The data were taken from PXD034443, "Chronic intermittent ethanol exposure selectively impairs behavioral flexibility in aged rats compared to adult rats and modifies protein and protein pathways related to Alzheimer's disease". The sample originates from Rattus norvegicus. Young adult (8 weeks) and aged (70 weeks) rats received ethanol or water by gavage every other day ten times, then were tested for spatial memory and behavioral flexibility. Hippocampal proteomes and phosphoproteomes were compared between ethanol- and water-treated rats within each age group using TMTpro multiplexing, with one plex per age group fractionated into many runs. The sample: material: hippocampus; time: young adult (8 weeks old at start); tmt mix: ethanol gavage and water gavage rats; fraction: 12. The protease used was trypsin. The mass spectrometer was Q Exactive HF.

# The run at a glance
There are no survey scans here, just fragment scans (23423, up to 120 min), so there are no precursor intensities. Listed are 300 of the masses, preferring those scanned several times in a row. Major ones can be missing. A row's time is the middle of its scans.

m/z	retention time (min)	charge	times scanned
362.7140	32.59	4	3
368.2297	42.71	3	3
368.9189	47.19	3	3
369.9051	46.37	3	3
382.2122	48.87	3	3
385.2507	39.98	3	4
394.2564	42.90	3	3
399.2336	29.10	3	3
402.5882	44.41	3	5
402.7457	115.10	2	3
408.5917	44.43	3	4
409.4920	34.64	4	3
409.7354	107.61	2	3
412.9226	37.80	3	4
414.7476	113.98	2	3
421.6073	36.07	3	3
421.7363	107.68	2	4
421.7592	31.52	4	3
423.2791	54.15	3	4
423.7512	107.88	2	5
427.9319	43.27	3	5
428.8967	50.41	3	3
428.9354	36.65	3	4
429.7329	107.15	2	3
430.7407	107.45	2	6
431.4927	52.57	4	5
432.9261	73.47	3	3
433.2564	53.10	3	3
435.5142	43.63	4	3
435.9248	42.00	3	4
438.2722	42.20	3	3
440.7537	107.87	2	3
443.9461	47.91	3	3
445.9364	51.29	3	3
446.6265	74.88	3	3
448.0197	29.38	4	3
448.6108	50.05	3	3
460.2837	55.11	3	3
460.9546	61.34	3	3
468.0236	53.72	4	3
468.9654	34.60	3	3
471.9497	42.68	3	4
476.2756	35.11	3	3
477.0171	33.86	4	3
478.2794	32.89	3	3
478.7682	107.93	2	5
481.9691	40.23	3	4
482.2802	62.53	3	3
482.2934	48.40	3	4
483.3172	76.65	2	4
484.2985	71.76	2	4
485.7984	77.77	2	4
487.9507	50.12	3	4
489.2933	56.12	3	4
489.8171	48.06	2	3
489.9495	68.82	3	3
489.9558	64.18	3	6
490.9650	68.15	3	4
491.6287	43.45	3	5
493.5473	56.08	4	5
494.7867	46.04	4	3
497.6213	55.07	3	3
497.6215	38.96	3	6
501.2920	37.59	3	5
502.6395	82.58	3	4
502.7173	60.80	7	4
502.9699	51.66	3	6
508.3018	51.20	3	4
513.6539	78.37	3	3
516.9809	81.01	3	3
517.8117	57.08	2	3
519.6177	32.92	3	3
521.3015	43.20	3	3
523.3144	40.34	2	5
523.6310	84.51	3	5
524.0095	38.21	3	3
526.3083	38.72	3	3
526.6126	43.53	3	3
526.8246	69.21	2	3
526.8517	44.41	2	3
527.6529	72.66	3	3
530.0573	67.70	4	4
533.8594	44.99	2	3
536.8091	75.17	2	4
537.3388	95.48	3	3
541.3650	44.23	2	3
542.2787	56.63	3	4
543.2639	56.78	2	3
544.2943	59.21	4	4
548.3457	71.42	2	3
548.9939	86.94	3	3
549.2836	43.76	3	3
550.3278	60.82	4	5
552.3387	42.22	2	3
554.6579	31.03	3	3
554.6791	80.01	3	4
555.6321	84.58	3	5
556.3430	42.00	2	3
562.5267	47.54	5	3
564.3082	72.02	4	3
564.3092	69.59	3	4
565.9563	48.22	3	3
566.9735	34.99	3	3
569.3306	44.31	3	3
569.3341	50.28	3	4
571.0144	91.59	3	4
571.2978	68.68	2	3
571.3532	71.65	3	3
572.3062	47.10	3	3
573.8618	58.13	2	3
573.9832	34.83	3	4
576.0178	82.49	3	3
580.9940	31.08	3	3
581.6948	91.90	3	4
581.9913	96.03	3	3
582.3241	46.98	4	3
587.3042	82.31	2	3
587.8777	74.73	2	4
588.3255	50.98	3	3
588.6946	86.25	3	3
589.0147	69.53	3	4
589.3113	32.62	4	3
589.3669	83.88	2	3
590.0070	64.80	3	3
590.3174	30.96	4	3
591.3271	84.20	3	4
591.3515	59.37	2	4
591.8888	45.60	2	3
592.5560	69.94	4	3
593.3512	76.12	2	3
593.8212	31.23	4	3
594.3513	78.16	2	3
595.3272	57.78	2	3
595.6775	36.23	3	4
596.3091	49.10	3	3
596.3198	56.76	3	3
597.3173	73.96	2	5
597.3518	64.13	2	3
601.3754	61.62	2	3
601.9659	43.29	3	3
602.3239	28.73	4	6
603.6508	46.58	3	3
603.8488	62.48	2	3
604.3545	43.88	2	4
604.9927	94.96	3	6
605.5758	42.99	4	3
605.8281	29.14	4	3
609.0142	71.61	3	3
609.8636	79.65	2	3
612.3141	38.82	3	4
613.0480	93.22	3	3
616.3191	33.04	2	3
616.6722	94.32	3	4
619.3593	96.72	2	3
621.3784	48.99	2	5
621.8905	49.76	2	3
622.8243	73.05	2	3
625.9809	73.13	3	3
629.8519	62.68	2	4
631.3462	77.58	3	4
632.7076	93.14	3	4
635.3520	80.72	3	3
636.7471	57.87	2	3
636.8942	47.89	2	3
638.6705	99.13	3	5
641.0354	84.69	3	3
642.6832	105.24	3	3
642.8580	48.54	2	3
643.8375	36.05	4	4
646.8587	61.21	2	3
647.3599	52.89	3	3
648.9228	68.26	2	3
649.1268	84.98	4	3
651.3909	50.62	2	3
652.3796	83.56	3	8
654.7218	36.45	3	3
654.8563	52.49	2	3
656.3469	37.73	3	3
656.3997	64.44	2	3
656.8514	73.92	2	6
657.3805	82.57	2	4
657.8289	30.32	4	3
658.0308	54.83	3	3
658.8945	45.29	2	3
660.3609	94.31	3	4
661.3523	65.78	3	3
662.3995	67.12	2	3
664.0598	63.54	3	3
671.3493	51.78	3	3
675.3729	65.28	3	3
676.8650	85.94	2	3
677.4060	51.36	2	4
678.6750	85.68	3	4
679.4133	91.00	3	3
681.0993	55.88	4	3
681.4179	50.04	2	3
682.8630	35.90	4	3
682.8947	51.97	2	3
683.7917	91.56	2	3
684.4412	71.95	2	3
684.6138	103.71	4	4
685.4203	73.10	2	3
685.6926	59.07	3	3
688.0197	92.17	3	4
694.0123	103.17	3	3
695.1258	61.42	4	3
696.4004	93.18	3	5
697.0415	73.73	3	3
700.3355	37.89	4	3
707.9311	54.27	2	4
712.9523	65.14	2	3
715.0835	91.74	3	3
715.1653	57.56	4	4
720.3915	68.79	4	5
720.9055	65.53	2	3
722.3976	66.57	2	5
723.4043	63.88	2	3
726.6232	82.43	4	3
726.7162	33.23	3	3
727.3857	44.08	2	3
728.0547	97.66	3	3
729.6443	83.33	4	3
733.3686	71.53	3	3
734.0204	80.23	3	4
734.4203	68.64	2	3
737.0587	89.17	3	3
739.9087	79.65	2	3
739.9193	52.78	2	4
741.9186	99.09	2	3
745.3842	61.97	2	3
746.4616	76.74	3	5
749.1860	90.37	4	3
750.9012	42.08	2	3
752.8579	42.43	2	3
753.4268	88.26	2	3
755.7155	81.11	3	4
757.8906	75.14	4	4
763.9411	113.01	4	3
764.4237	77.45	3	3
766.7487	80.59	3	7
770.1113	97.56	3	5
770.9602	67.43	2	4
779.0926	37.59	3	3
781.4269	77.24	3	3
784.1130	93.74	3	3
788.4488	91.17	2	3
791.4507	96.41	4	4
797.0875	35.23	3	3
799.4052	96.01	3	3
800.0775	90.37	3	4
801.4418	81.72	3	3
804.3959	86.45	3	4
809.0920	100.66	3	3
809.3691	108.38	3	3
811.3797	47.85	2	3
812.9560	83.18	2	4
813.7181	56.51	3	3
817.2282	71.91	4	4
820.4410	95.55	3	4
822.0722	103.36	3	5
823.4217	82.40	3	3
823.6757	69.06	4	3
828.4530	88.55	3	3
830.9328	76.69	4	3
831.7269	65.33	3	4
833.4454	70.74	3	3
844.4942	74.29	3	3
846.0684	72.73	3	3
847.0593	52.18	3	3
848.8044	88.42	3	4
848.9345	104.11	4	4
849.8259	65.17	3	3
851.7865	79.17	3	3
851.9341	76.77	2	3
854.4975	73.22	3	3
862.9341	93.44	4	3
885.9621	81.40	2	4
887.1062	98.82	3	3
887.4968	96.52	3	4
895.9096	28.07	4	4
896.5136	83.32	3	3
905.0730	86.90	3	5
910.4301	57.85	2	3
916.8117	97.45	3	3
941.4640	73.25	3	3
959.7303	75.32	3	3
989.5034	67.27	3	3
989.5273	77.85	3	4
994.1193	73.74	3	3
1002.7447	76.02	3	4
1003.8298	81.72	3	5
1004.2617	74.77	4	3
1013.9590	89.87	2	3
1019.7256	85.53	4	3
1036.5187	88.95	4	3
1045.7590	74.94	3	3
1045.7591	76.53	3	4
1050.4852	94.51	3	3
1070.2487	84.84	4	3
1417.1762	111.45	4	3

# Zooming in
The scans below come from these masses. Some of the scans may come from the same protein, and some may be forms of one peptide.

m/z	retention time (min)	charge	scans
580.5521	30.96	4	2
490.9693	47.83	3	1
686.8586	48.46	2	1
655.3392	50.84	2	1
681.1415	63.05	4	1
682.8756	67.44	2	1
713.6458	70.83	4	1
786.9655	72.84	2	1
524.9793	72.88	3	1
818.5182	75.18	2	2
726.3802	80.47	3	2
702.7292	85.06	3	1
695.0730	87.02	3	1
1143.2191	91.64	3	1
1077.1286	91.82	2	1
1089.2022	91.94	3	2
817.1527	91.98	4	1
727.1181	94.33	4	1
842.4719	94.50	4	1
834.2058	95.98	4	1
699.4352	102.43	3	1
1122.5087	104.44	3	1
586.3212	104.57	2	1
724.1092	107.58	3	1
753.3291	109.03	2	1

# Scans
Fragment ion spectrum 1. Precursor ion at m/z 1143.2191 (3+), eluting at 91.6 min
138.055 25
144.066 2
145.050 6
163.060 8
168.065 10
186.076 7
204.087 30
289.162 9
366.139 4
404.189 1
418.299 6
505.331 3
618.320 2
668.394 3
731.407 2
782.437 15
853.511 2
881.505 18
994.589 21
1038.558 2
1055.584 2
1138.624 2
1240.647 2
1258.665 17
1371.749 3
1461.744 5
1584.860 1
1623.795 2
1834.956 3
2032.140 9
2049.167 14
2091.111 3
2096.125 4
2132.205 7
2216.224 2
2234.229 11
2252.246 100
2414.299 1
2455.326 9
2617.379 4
Peaks accounted for: 138.06 is HexNAc fragment, 144.07 is HexNAc fragment, 168.07 is HexNAc-2H2O, 186.08 is HexNAc-H2O, 204.09 is HexNAc, 289.16 is y2, 366.14 is HexHexNAc, 404.19 is y3, 418.30 is b1, 505.33 is b2, 618.32 is y5, 668.39 is b3, 731.41 is y6, 782.44 is b4, 853.51 is a5, 881.51 is b5, 994.59 is b6, 1038.56 is y9-17, 1055.58 is y9, 2049.17 is Y0, 2252.25 is Y1, 2455.33 is Y2, 2617.38 is Y3
Top hit: (+304.21)-LSYNVIPLN(+1378.48)LTLDNR (high)
Protein: Gamma-aminobutyric acid receptor subunit beta-2 (Gabrb2, P63138)

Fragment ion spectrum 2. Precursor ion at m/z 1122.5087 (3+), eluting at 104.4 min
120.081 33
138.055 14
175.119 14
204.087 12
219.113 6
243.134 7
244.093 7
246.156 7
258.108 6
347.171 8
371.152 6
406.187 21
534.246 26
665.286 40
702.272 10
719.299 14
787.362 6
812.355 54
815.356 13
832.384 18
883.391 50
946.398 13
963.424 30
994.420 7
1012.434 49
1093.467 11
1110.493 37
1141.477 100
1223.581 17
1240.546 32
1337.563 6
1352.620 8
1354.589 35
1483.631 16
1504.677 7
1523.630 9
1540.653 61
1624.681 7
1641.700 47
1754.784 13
Peaks accounted for: 120.08 is immonium F, 175.12 is y1, 219.11 is b2, 243.13 is internal EL, 244.09 is internal EN, 246.16 is y2, 258.11 is internal QE, 347.17 is b3, 406.19 is y3, 534.25 is y4, 665.29 is y5, 702.27 is b6-17, 719.30 is b6, 812.36 is y6, 815.36 is b7-17, 832.38 is b7, 883.39 is y7, 946.40 is b8-17, 963.42 is b8, 994.42 is y8-18, 1012.43 is y8, 1093.47 is b9-17, 1110.49 is b9, 1141.48 is y9, 1223.58 is b10, 1240.55 is y10, 1337.56 is y11-17, 1352.62 is b11, 1354.59 is y11, 1483.63 is y12, 1523.63 is y13-17, 1540.65 is y13, 1624.68 is y14-17, 1641.70 is y14, 1754.78 is y15
Top hit: FAQENELMFLETSALTGENVEEAFMQC(+57.02)AR (very high)
Protein: Ras-related protein Rab-4A (Rab4a, P05714)

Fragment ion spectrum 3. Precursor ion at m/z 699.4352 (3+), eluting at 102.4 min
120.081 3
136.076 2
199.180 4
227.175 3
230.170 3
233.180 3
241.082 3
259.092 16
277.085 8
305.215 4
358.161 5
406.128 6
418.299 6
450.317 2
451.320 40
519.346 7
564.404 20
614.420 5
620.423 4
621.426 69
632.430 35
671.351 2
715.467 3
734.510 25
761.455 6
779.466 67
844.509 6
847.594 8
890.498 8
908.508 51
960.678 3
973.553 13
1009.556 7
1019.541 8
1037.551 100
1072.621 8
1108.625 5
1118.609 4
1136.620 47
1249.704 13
Peaks accounted for: 199.18 is internal LL-28, 227.18 is internal LL, 241.08 is internal EE-18, 259.09 is internal EE, 277.09 is internal M(+15.99)E, 305.22 is whole tag, 358.16 is internal EEV, 406.13 is internal M(+15.99)EE, 418.30 is b1, 451.32 is y1, 519.35 is b2, 564.40 is y2, 614.42 is b3-18, 621.43 is y3, 632.43 is b3, 715.47 is b4-64, 734.51 is y4, 761.46 is b4-18, 779.47 is b4, 844.51 is b5-64, 847.59 is y5, 890.50 is b5-18, 908.51 is b5, 960.68 is y6, 973.55 is b6-64, 1009.56 is a6, 1019.54 is b6-18, 1037.55 is b6, 1072.62 is b7-64, 1108.63 is a7, 1118.61 is b7-18, 1136.62 is b7, 1249.70 is b8
Top hit: (+304.21)-LTLM(+15.99)EEVLLLGLK(+304.21) (very high)
Protein: Golgi phosphoprotein 3 (Golph3, Q9ERE4) (or a close relative)

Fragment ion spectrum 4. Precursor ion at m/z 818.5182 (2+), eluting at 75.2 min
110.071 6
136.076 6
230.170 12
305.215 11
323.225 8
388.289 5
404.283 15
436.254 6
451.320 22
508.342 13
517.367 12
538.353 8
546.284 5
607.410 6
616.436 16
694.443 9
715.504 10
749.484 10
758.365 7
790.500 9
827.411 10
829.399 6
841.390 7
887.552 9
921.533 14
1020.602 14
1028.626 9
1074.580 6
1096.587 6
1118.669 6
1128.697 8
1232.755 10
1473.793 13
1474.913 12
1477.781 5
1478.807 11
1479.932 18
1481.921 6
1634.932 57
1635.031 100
Peaks accounted for: 305.22 is whole tag, 404.28 is b1, 451.32 is y1, 508.34 is y2, 517.37 is b2, 607.41 is y3, 616.44 is b3, 715.50 is b4, 749.48 is y5, 887.55 is b6, 921.53 is y7, 1020.60 is y8, 1128.70 is b9, 1232.76 is y10
Top hit: (+304.21)-VLVVGDAAVGK(+304.21) (very high)
Protein: Ras-related protein Rab-7L1 (Rab29, Q63481)

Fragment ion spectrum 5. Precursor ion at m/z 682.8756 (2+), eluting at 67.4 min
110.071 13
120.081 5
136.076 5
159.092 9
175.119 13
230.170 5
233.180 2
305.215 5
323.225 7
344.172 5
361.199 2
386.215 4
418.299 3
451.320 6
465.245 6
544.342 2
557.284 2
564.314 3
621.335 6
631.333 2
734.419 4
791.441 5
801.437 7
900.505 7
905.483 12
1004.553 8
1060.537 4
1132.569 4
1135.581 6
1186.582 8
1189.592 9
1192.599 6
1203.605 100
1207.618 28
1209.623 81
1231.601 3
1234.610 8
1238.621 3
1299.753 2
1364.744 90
Peaks accounted for: 159.09 is immonium W, 175.12 is y1, 305.22 is whole tag, 344.17 is y2-17, 361.20 is y2, 465.25 is b1, 557.28 is y4-17, 564.31 is b2, 621.34 is b3, 631.33 is y5, 734.42 is b4, 791.44 is b5, 801.44 is y7, 900.51 is y8, 905.48 is b6, 1004.55 is b7, 1364.74 is precursor
Top hit: (+304.21)-C(+57.02)VGLGNVWR (very high)
Protein: Sodium-dependent proline transporter (Slc6a7, P28573) (or a close relative)

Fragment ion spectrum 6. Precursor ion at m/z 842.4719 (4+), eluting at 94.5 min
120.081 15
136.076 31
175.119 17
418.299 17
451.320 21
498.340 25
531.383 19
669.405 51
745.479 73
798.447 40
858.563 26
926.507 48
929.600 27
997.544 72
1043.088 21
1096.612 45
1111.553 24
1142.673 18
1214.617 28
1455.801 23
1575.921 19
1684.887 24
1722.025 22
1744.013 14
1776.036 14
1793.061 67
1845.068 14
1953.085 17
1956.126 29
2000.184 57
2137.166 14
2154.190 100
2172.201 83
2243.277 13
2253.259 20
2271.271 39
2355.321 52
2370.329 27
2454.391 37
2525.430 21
Peaks accounted for: 136.08 is immonium Y, 175.12 is y1, 418.30 is b1, 498.34 is y4, 531.38 is b2, 669.41 is y6, 745.48 is b4, 798.45 is y7, 858.56 is b5, 926.51 is y8, 929.60 is b6, 997.54 is y9, 1043.09 is b17^2, 1096.61 is y10, 1722.03 is b14, 1776.04 is b15-17, 1793.06 is b15, 1956.13 is b16, 2154.19 is b18-18, 2172.20 is b18, 2243.28 is a19, 2253.26 is b19-18, 2271.27 is b19, 2370.33 is b20
Top hit: (+304.21)-ILVDLANPSGRPALAYESVVAQEGNPILR (very high)
Protein: Plexin-A1 (Plxna1, A0A8I6AGW9)

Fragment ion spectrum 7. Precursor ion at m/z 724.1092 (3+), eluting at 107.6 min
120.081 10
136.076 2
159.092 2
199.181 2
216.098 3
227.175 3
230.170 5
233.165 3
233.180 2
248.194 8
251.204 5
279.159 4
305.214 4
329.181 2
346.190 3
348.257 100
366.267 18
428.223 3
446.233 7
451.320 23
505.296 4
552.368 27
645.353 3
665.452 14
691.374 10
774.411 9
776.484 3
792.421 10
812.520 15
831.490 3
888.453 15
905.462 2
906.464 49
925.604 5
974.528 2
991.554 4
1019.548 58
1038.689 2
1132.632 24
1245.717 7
Peaks accounted for: 120.08 is immonium F, 159.09 is immonium W, 199.18 is internal LL-28, 216.10 is internal TN, 227.18 is internal LL, 305.21 is whole tag, 329.18 is internal TNL, 451.32 is y1, 505.30 is b2, 552.37 is y2, 665.45 is y3, 691.37 is b3, 774.41 is b4-18, 792.42 is b4, 812.52 is y4, 888.45 is b5-18, 906.46 is b5, 925.60 is y5, 991.55 is a6, 1019.55 is b6, 1038.69 is y6, 1132.63 is b7, 1245.72 is b8
Top hit: (+304.21)-EAWTNLLLLFLTK(+304.21) (very high)
Protein: Brefeldin A-inhibited guanine nucleotide-exchange protein 1 (Arfgef1, D4A631)

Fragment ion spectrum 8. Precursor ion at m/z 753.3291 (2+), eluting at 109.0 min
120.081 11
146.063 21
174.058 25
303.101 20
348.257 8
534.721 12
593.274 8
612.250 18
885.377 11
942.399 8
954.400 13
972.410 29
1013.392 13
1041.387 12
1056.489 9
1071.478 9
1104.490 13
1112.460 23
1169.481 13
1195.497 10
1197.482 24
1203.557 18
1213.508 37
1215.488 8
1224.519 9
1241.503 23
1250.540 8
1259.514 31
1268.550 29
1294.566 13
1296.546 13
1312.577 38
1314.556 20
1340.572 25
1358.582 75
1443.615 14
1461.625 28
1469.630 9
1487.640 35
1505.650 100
Peaks accounted for: no ion series assigned
Top hit: unassigned

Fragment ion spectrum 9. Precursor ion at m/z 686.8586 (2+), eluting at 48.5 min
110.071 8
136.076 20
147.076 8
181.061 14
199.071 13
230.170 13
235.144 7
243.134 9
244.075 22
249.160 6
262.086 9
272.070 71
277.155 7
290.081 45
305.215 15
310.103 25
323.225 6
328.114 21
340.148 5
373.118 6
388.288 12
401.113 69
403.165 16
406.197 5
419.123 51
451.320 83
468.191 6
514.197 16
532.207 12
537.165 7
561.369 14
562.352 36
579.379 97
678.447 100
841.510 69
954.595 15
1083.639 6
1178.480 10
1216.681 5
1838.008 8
Peaks accounted for: 136.08 is immonium Y, 243.13 is internal EL, 249.16 is internal LY-28, 262.09 is a2, 272.07 is b2-18, 277.16 is internal LY, 290.08 is b2, 305.22 is whole tag, 401.11 is b3-18, 403.17 is internal C(+57.02)EL, 406.20 is internal ELY, 419.12 is b3, 451.32 is y1, 514.20 is b4-18, 532.21 is b4, 561.37 is y2-18, 562.35 is y2-17, 579.38 is y2, 678.45 is y3, 841.51 is y4, 954.60 is y5, 1083.64 is y6
Top hit: EC(+57.02)ELYVQK(+304.21) (very high)
Protein: cAMP-dependent protein kinase type I-alpha regulatory subunit (Prkar1a, P09456)

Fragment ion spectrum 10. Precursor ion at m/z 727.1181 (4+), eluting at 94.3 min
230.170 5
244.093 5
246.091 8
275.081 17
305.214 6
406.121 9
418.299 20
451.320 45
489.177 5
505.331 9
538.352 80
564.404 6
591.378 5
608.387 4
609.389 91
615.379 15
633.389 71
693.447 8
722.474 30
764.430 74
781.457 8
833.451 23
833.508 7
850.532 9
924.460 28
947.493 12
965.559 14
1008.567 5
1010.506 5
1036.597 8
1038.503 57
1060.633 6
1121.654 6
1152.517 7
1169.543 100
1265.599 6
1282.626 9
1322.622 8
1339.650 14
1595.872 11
Peaks accounted for: 244.09 is internal DQ, 246.09 is internal NM, 275.08 is internal C(+57.02)N, 305.21 is whole tag, 406.12 is internal MC(+57.02)N, 418.30 is b1, 451.32 is y1, 505.33 is b2, 538.35 is y2, 591.38 is y3-18, 609.39 is y3, 615.38 is b3-18, 633.39 is b3, 722.47 is y4, 764.43 is b4, 833.51 is y5-17, 850.53 is y5, 924.46 is b5, 965.56 is y6, 1010.51 is a6, 1036.60 is y7, 1038.50 is b6, 1152.52 is b7-17, 1169.54 is b7, 1265.60 is b8-17, 1282.63 is b8, 1322.62 is b9-17, 1339.65 is b9
Top hit: (+304.21)-ISQMC(+57.02)NMLGLGDMNADQLASK(+304.21) (very high)
Protein: ATPase Get3 (Get3, G3V9T7)

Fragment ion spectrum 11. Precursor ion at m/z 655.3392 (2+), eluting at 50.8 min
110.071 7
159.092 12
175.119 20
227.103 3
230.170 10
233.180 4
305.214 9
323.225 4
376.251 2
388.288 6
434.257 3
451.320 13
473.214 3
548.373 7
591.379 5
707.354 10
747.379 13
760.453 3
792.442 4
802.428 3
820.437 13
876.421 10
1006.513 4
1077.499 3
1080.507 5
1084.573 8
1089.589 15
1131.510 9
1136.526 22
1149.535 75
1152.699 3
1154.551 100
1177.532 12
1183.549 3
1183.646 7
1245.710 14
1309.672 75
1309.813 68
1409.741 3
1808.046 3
Peaks accounted for: 159.09 is immonium W, 175.12 is y1, 305.21 is whole tag, 434.26 is b1, 473.21 is y3-17, 707.35 is b4, 747.38 is y6, 792.44 is a5, 802.43 is b5-18, 820.44 is b5, 876.42 is y7, 1006.51 is b6, 1309.67 is precursor
Top hit: (+304.21)-EEGSLWER (very high)
Protein: Sodium-dependent proline transporter (Slc6a7, P28573)

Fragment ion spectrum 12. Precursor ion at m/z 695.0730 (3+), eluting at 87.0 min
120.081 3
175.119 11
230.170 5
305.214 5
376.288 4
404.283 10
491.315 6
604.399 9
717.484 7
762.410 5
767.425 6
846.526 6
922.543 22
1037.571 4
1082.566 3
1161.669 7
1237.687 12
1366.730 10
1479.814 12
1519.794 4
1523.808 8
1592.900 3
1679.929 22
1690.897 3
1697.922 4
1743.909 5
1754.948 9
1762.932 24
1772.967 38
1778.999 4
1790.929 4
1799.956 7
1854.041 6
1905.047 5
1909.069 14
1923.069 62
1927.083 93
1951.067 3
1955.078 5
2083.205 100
Peaks accounted for: 175.12 is y1, 305.21 is whole tag, 376.29 is a1, 404.28 is b1, 491.32 is b2, 604.40 is b3, 717.48 is b4, 846.53 is b5, 922.54 is y4, 1037.57 is y5, 1161.67 is b8, 1237.69 is y7, 1366.73 is y8, 1479.81 is y9, 1592.90 is y10, 1679.93 is y11, 2083.21 is precursor
Top hit: (+304.21)-VSILESLDK(+304.21)WER (very high)
Protein: cAMP-dependent protein kinase type I-alpha regulatory subunit (Prkar1a, P09456)

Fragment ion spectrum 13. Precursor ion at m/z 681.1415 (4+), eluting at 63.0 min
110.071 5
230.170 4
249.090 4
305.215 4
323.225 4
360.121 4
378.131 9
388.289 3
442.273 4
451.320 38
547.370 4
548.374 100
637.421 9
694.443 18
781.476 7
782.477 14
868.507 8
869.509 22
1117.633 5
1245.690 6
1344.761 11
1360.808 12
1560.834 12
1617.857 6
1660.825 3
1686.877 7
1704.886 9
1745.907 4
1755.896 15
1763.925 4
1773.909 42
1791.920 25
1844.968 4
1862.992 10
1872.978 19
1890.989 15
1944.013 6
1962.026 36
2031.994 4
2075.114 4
Peaks accounted for: 110.07 is immonium H, 305.22 is whole tag, 451.32 is y1, 548.37 is y2, 1117.63 is b7, 1245.69 is b8, 1344.76 is b9, 1560.83 is b11, 1617.86 is b12, 1686.88 is b13-18, 1704.89 is b13, 1763.93 is a14, 1773.91 is b14-18, 1791.92 is b14, 1862.99 is a15, 1872.98 is b15-18, 1890.99 is b15, 1944.01 is b16-18, 1962.03 is b16, 2075.11 is b17
Top hit: (+304.21)-LNTLAHYQVTDGSSVALVPK(+304.21) (very high)
Protein: Plexin-A1 (Plxna1, A0A8I6AGW9)

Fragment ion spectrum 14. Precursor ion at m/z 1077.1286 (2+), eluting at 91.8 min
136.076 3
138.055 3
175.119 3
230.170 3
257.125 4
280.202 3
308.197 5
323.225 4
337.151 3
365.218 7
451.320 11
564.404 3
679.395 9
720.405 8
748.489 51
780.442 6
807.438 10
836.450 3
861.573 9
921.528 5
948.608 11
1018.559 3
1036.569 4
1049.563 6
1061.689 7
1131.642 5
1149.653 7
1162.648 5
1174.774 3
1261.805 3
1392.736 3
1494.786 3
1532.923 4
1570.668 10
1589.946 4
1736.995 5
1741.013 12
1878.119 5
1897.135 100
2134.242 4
Peaks accounted for: 257.13 is b2, 308.20 is internal PPL, 337.15 is b3-17, 365.22 is internal PPLG, 451.32 is y1, 564.40 is y2, 748.49 is y4, 861.57 is y5, 948.61 is y6, 1061.69 is y7, 1174.77 is y8, 1261.81 is y9, 1532.92 is y12, 1589.95 is y13, 1897.14 is y16
Top hit: QQPPLGPSSSLLSLPSLK(+304.21) (very high)
Protein: TBC1 domain family, member 10b (Predicted) (Tbc1d10b, A6I9M3)

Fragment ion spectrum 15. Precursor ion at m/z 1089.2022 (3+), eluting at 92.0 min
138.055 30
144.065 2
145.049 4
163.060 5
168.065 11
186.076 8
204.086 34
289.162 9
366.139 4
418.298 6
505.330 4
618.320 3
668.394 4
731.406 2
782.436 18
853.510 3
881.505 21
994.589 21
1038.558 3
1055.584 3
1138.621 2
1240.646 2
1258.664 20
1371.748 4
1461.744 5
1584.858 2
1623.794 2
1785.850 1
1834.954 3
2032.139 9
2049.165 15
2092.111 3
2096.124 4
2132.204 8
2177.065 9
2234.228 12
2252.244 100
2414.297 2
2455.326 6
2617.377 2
Peaks accounted for: 138.06 is HexNAc fragment, 144.07 is HexNAc fragment, 168.07 is HexNAc-2H2O, 186.08 is HexNAc-H2O, 204.09 is HexNAc, 289.16 is y2, 366.14 is HexHexNAc, 418.30 is b1, 505.33 is b2, 618.32 is y5, 668.39 is b3, 731.41 is y6, 782.44 is b4, 853.51 is a5, 881.51 is b5, 994.59 is b6, 1038.56 is y9-17, 1055.58 is y9, 2049.17 is Y0, 2252.24 is Y1, 2455.33 is Y2, 2617.38 is Y3
Top hit: (+304.21)-LSYNVIPLN(+1216.42)LTLDNR (high)
Protein: Gamma-aminobutyric acid receptor subunit beta-2 (Gabrb2, P63138)

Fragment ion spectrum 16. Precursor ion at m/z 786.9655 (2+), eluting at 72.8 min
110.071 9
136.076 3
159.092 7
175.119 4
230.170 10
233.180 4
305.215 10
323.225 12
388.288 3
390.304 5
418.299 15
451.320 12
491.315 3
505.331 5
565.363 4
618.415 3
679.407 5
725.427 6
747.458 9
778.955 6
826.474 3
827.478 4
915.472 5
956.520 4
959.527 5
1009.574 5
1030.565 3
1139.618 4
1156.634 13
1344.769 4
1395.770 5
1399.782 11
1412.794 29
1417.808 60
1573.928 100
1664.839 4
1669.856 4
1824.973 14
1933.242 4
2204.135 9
Peaks accounted for: 305.22 is whole tag, 390.30 is a1, 418.30 is b1, 451.32 is y1, 505.33 is b2, 565.36 is y2, 618.42 is b3, 679.41 is y3, 747.46 is b4, 826.47 is y4
Top hit: (+304.21)-ISLEFNNK(+304.21) (high)
Protein: Diacylglycerol kinase (Dgkh, D3ZSZ6)

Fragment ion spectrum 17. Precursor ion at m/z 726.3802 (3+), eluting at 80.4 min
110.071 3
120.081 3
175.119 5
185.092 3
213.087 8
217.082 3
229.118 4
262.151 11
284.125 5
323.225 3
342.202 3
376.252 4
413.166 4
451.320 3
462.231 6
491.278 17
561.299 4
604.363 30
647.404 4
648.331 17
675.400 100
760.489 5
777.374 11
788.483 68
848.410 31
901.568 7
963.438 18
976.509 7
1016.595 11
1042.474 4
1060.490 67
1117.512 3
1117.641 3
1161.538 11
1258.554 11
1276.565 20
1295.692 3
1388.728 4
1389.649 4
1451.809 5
Peaks accounted for: 175.12 is y1, 185.09 is internal PD-28, 213.09 is internal PD, 217.08 is internal DT, 229.12 is internal DL, 262.15 is y2, 284.13 is internal PDA, 342.20 is internal LID, 376.25 is b1, 413.17 is internal PDAE, 462.23 is y4, 491.28 is b2, 561.30 is y5, 604.36 is b3, 647.40 is a4, 648.33 is y6, 675.40 is b4, 760.49 is a5, 777.37 is y7, 788.48 is b5, 848.41 is y8, 901.57 is b6, 963.44 is y9, 1016.60 is b7, 1042.47 is y10-18, 1060.49 is y10, 1117.64 is b8, 1161.54 is y11, 1258.55 is y12-18, 1276.57 is y12, 1389.65 is y13
Top hit: (+304.21)-ADLALIDTPDAESVAESR (very high)
Protein: Multiple PDZ domain protein (Mpdz, O55164)

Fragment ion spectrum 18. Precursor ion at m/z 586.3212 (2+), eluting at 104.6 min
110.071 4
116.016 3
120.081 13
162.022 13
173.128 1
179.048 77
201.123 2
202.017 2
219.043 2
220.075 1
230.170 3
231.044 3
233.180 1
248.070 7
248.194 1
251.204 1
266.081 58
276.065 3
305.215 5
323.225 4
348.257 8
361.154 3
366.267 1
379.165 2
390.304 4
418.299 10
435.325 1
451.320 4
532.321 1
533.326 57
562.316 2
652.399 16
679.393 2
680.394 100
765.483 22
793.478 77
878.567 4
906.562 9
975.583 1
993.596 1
Peaks accounted for: 120.08 is immonium F, 173.13 is internal LS-28, 179.05 is y1, 201.12 is internal LS, 248.07 is y2-18, 266.08 is y2, 305.22 is whole tag, 361.15 is y3-18, 379.17 is y3, 390.30 is a1, 418.30 is b1, 533.33 is b2, 652.40 is a3, 680.39 is b3, 765.48 is a4, 793.48 is b4, 878.57 is a5, 906.56 is b5, 975.58 is b6-18, 993.60 is b6
Top hit: (+304.21)-LDFLLSC(+57.02) (high)
Protein: Sodium-dependent proline transporter (Slc6a7, P28573)

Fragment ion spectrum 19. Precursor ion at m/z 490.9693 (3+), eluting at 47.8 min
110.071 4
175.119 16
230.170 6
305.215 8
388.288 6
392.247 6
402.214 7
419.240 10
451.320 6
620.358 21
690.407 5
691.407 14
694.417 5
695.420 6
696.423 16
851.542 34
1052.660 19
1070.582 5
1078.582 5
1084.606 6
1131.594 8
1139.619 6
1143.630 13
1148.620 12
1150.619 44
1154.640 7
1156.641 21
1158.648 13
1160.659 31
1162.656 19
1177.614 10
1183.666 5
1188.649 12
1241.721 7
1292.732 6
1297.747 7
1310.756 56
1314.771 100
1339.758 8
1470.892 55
Peaks accounted for: 175.12 is y1, 305.22 is whole tag, 392.25 is b1, 402.21 is y3-17, 419.24 is y3, 620.36 is b3, 851.54 is y4, 1052.66 is b4, 1470.89 is precursor
Top hit: (+304.21)-SIDK(+304.21)PFR (very high)
Protein: HBS1-like protein (Hbs1l, Q6AXM7)

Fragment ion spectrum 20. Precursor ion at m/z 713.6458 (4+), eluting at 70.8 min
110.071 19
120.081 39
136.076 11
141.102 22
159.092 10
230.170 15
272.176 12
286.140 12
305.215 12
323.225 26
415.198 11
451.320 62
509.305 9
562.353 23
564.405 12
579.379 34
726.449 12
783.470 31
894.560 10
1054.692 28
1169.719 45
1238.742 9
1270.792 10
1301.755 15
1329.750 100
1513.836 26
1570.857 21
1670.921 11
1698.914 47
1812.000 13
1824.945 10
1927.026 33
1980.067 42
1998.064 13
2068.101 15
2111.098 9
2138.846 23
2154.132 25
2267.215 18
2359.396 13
Peaks accounted for: 120.08 is immonium F, 305.22 is whole tag, 451.32 is y1, 509.31 is b2, 562.35 is y2-17, 579.38 is y2, 726.45 is y3, 783.47 is y4, 1054.69 is b4, 1169.72 is b5, 1301.76 is a6, 1329.75 is b6, 1513.84 is b8, 1570.86 is b9, 1670.92 is a10, 1698.91 is b10, 1812.00 is b11, 1927.03 is b12, 1980.07 is b13-18, 1998.06 is b13
Top hit: (+304.21)-GFIK(+304.21)DC(+57.02)PSGQLDAAGFQK(+304.21) (very high)
Protein: Neuronal calcium sensor 1 (Ncs1, P62168)

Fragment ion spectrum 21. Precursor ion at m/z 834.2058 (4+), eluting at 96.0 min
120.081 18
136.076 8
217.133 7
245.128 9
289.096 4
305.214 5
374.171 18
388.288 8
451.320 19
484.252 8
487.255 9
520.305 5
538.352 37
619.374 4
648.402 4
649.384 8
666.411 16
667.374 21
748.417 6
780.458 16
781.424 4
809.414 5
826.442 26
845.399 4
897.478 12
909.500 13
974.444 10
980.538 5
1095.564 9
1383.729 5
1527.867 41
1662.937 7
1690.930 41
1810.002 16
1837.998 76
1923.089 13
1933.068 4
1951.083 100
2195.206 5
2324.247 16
Peaks accounted for: 120.08 is immonium F, 136.08 is immonium Y, 217.13 is internal PF-28, 245.13 is internal PF, 289.10 is internal C(+57.02)Q, 305.21 is whole tag, 374.17 is internal PFE, 451.32 is y1, 487.26 is internal LPFE, 520.31 is b2, 538.35 is y2, 619.37 is internal ADK(+304.21), 648.40 is y3-18, 649.38 is y3-17, 666.41 is y3, 667.37 is b3, 748.42 is internal EADK(+304.21), 780.46 is b4, 809.41 is y4-17, 826.44 is y4, 897.48 is y5, 909.50 is b5, 980.54 is b6, 1095.56 is b7, 1383.73 is y9, 1527.87 is b8, 1662.94 is a9, 1690.93 is b9, 1810.00 is a10, 1838.00 is b10, 1923.09 is a11, 1933.07 is b11-18, 1951.08 is b11, 2195.21 is b13, 2324.25 is b14
Top hit: (+304.21)-TNFIEADK(+304.21)YFLPFELAC(+57.02)QSK(+304.21) (very high)
Protein: Brefeldin A-inhibited guanine nucleotide-exchange protein 1 (Arfgef1, D4A631)

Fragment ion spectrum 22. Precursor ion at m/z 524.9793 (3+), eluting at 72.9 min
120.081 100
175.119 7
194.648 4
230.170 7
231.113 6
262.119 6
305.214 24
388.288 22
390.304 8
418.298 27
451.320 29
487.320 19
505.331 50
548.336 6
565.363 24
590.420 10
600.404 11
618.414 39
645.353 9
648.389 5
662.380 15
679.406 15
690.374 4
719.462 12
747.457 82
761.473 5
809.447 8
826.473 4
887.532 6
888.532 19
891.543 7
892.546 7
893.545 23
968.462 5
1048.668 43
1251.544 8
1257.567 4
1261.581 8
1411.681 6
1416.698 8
Same neutral mass as scan 16, at another charge and at about the same time. Recurring here: that scan's b1, b2, b3, b4, y1, y2, y3 and y4.
Peaks accounted for: 120.08 is immonium F, 262.12 is internal FN, 305.21 is whole tag, 390.30 is a1, 418.30 is b1, 451.32 is y1, 487.32 is b2-18, 505.33 is b2, 548.34 is y2-17, 565.36 is y2, 590.42 is a3, 600.40 is b3-18, 618.41 is b3, 662.38 is y3-17, 679.41 is y3, 719.46 is a4, 747.46 is b4, 809.45 is y4-17, 826.47 is y4
Top hit: (+304.21)-ISLEFNNK(+304.21) (very high)
Protein: Diacylglycerol kinase (Dgkh, D3ZSZ6)

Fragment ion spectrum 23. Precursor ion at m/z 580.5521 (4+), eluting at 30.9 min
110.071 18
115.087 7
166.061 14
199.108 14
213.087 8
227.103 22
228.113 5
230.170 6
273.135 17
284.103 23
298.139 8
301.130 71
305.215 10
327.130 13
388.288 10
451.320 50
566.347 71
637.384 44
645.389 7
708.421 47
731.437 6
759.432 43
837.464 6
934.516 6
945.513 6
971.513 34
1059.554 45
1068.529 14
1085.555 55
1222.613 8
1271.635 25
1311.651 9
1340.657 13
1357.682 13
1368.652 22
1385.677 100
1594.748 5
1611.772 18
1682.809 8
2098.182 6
Peaks accounted for: no ion series assigned
Top hit: no reliable match

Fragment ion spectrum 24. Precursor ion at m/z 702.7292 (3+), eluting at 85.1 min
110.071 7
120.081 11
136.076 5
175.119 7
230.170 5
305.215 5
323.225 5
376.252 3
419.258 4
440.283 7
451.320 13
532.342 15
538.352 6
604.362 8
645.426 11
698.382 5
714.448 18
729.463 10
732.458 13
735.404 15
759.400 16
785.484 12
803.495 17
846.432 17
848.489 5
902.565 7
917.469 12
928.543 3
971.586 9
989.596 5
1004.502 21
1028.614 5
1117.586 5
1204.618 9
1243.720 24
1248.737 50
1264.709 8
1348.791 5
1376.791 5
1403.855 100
Peaks accounted for: 175.12 is y1, 305.22 is whole tag, 419.26 is b1, 532.34 is b2, 645.43 is b3, 714.45 is b4-18, 732.46 is b4, 759.40 is y7, 785.48 is b5-18, 803.50 is b5, 846.43 is y8, 902.57 is b6, 917.47 is y9, 971.59 is b7-18, 989.60 is b7, 1004.50 is y10, 1117.59 is y11, 1204.62 is y12, 1243.72 is b10-17
Top hit: (+304.21)-NIISAVSLSASPTELGSR (very high)
Protein: Proline-rich coiled-coil 2B (Prrc2b, D3ZZ51)

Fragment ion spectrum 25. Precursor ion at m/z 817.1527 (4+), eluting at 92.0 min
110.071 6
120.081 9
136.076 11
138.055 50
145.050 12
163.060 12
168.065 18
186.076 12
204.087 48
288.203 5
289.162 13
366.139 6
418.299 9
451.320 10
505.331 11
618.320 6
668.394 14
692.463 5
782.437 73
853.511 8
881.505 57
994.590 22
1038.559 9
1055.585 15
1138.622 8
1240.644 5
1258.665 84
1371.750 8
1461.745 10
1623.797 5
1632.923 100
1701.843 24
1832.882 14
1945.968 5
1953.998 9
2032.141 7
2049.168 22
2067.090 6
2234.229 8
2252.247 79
Peaks accounted for: 136.08 is immonium Y, 138.06 is HexNAc fragment, 168.07 is HexNAc-2H2O, 186.08 is HexNAc-H2O, 204.09 is HexNAc, 289.16 is y2, 366.14 is HexHexNAc, 418.30 is b1, 505.33 is b2, 618.32 is y5, 668.39 is b3, 782.44 is b4, 853.51 is a5, 881.51 is b5, 994.59 is b6, 1038.56 is y9-17, 1055.59 is y9, 2049.17 is Y0, 2252.25 is Y1
Top hit: (+304.21)-LSYNVIPLN(+1216.42)LTLDNR (high)
Protein: Gamma-aminobutyric acid receptor subunit beta-2 (Gabrb2, P63138)

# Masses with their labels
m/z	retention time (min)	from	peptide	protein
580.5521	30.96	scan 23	unknown	-
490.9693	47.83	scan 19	(+304.21)-SIDK(+304.21)PFR	Hbs1l
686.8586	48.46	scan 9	EC(+57.02)ELYVQK(+304.21)	Prkar1a
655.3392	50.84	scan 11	(+304.21)-EEGSLWER	Slc6a7
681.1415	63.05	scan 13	(+304.21)-LNTLAHYQVTDGSSVALVPK(+304.21)	Plxna1
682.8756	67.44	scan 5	(+304.21)-C(+57.02)VGLGNVWR	Slc6a7 (or a close relative)
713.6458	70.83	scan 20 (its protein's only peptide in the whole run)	(+304.21)-GFIK(+304.21)DC(+57.02)PSGQLDAAGFQK(+304.21)	Ncs1 (rests on one peptide)
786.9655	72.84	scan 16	(+304.21)-ISLEFNNK(+304.21)	Dgkh
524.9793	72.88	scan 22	(+304.21)-ISLEFNNK(+304.21)	Dgkh
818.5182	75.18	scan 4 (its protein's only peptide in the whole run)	(+304.21)-VLVVGDAAVGK(+304.21)	Rab29 (rests on one peptide)
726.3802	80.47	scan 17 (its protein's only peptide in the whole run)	(+304.21)-ADLALIDTPDAESVAESR	Mpdz (rests on one peptide)
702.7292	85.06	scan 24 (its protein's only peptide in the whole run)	(+304.21)-NIISAVSLSASPTELGSR	Prrc2b (rests on one peptide)
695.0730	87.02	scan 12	(+304.21)-VSILESLDK(+304.21)WER	Prkar1a
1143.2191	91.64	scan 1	(+304.21)-LSYNVIPLN(+1378.48)LTLDNR	Gabrb2
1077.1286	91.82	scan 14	QQPPLGPSSSLLSLPSLK(+304.21)	Tbc1d10b
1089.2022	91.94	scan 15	(+304.21)-LSYNVIPLN(+1216.42)LTLDNR	Gabrb2
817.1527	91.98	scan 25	(+304.21)-LSYNVIPLN(+1216.42)LTLDNR	Gabrb2
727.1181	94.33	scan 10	(+304.21)-ISQMC(+57.02)NMLGLGDMNADQLASK(+304.21)	Get3
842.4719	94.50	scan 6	(+304.21)-ILVDLANPSGRPALAYESVVAQEGNPILR	Plxna1
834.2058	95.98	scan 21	(+304.21)-TNFIEADK(+304.21)YFLPFELAC(+57.02)QSK(+304.21)	Arfgef1
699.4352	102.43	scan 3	(+304.21)-LTLM(+15.99)EEVLLLGLK(+304.21)	Golph3 (or a close relative)
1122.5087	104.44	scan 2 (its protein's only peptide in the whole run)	FAQENELMFLETSALTGENVEEAFMQC(+57.02)AR	Rab4a (rests on one peptide)
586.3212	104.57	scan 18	(+304.21)-LDFLLSC(+57.02)	Slc6a7
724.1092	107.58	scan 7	(+304.21)-EAWTNLLLLFLTK(+304.21)	Arfgef1
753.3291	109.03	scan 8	unknown	-

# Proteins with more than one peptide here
- Scans 5, 11 and 18: 3 peptides of Sodium-dependent proline transporter (Slc6a7, P28573). These scans cover residues 44-50, 54-62 and 561-568 of its 637 residues. 1 of the peptides could also come from a close relative.
- Scans 6 and 13: 2 peptides of Plexin-A1 (Plxna1, A0A8I6AGW9). These scans cover residues 559-587 and 1683-1702 of its 1995 residues.
- Scans 7 and 21: 2 peptides of Brefeldin A-inhibited guanine nucleotide-exchange protein 1 (Arfgef1, D4A631). These scans cover residues 72-91 and 1772-1784 of its 1846 residues.
- Scans 9 and 12: 2 peptides of cAMP-dependent protein kinase type I-alpha regulatory subunit (Prkar1a, P09456). These scans cover residues 17-24 and 253-264 of its 381 residues.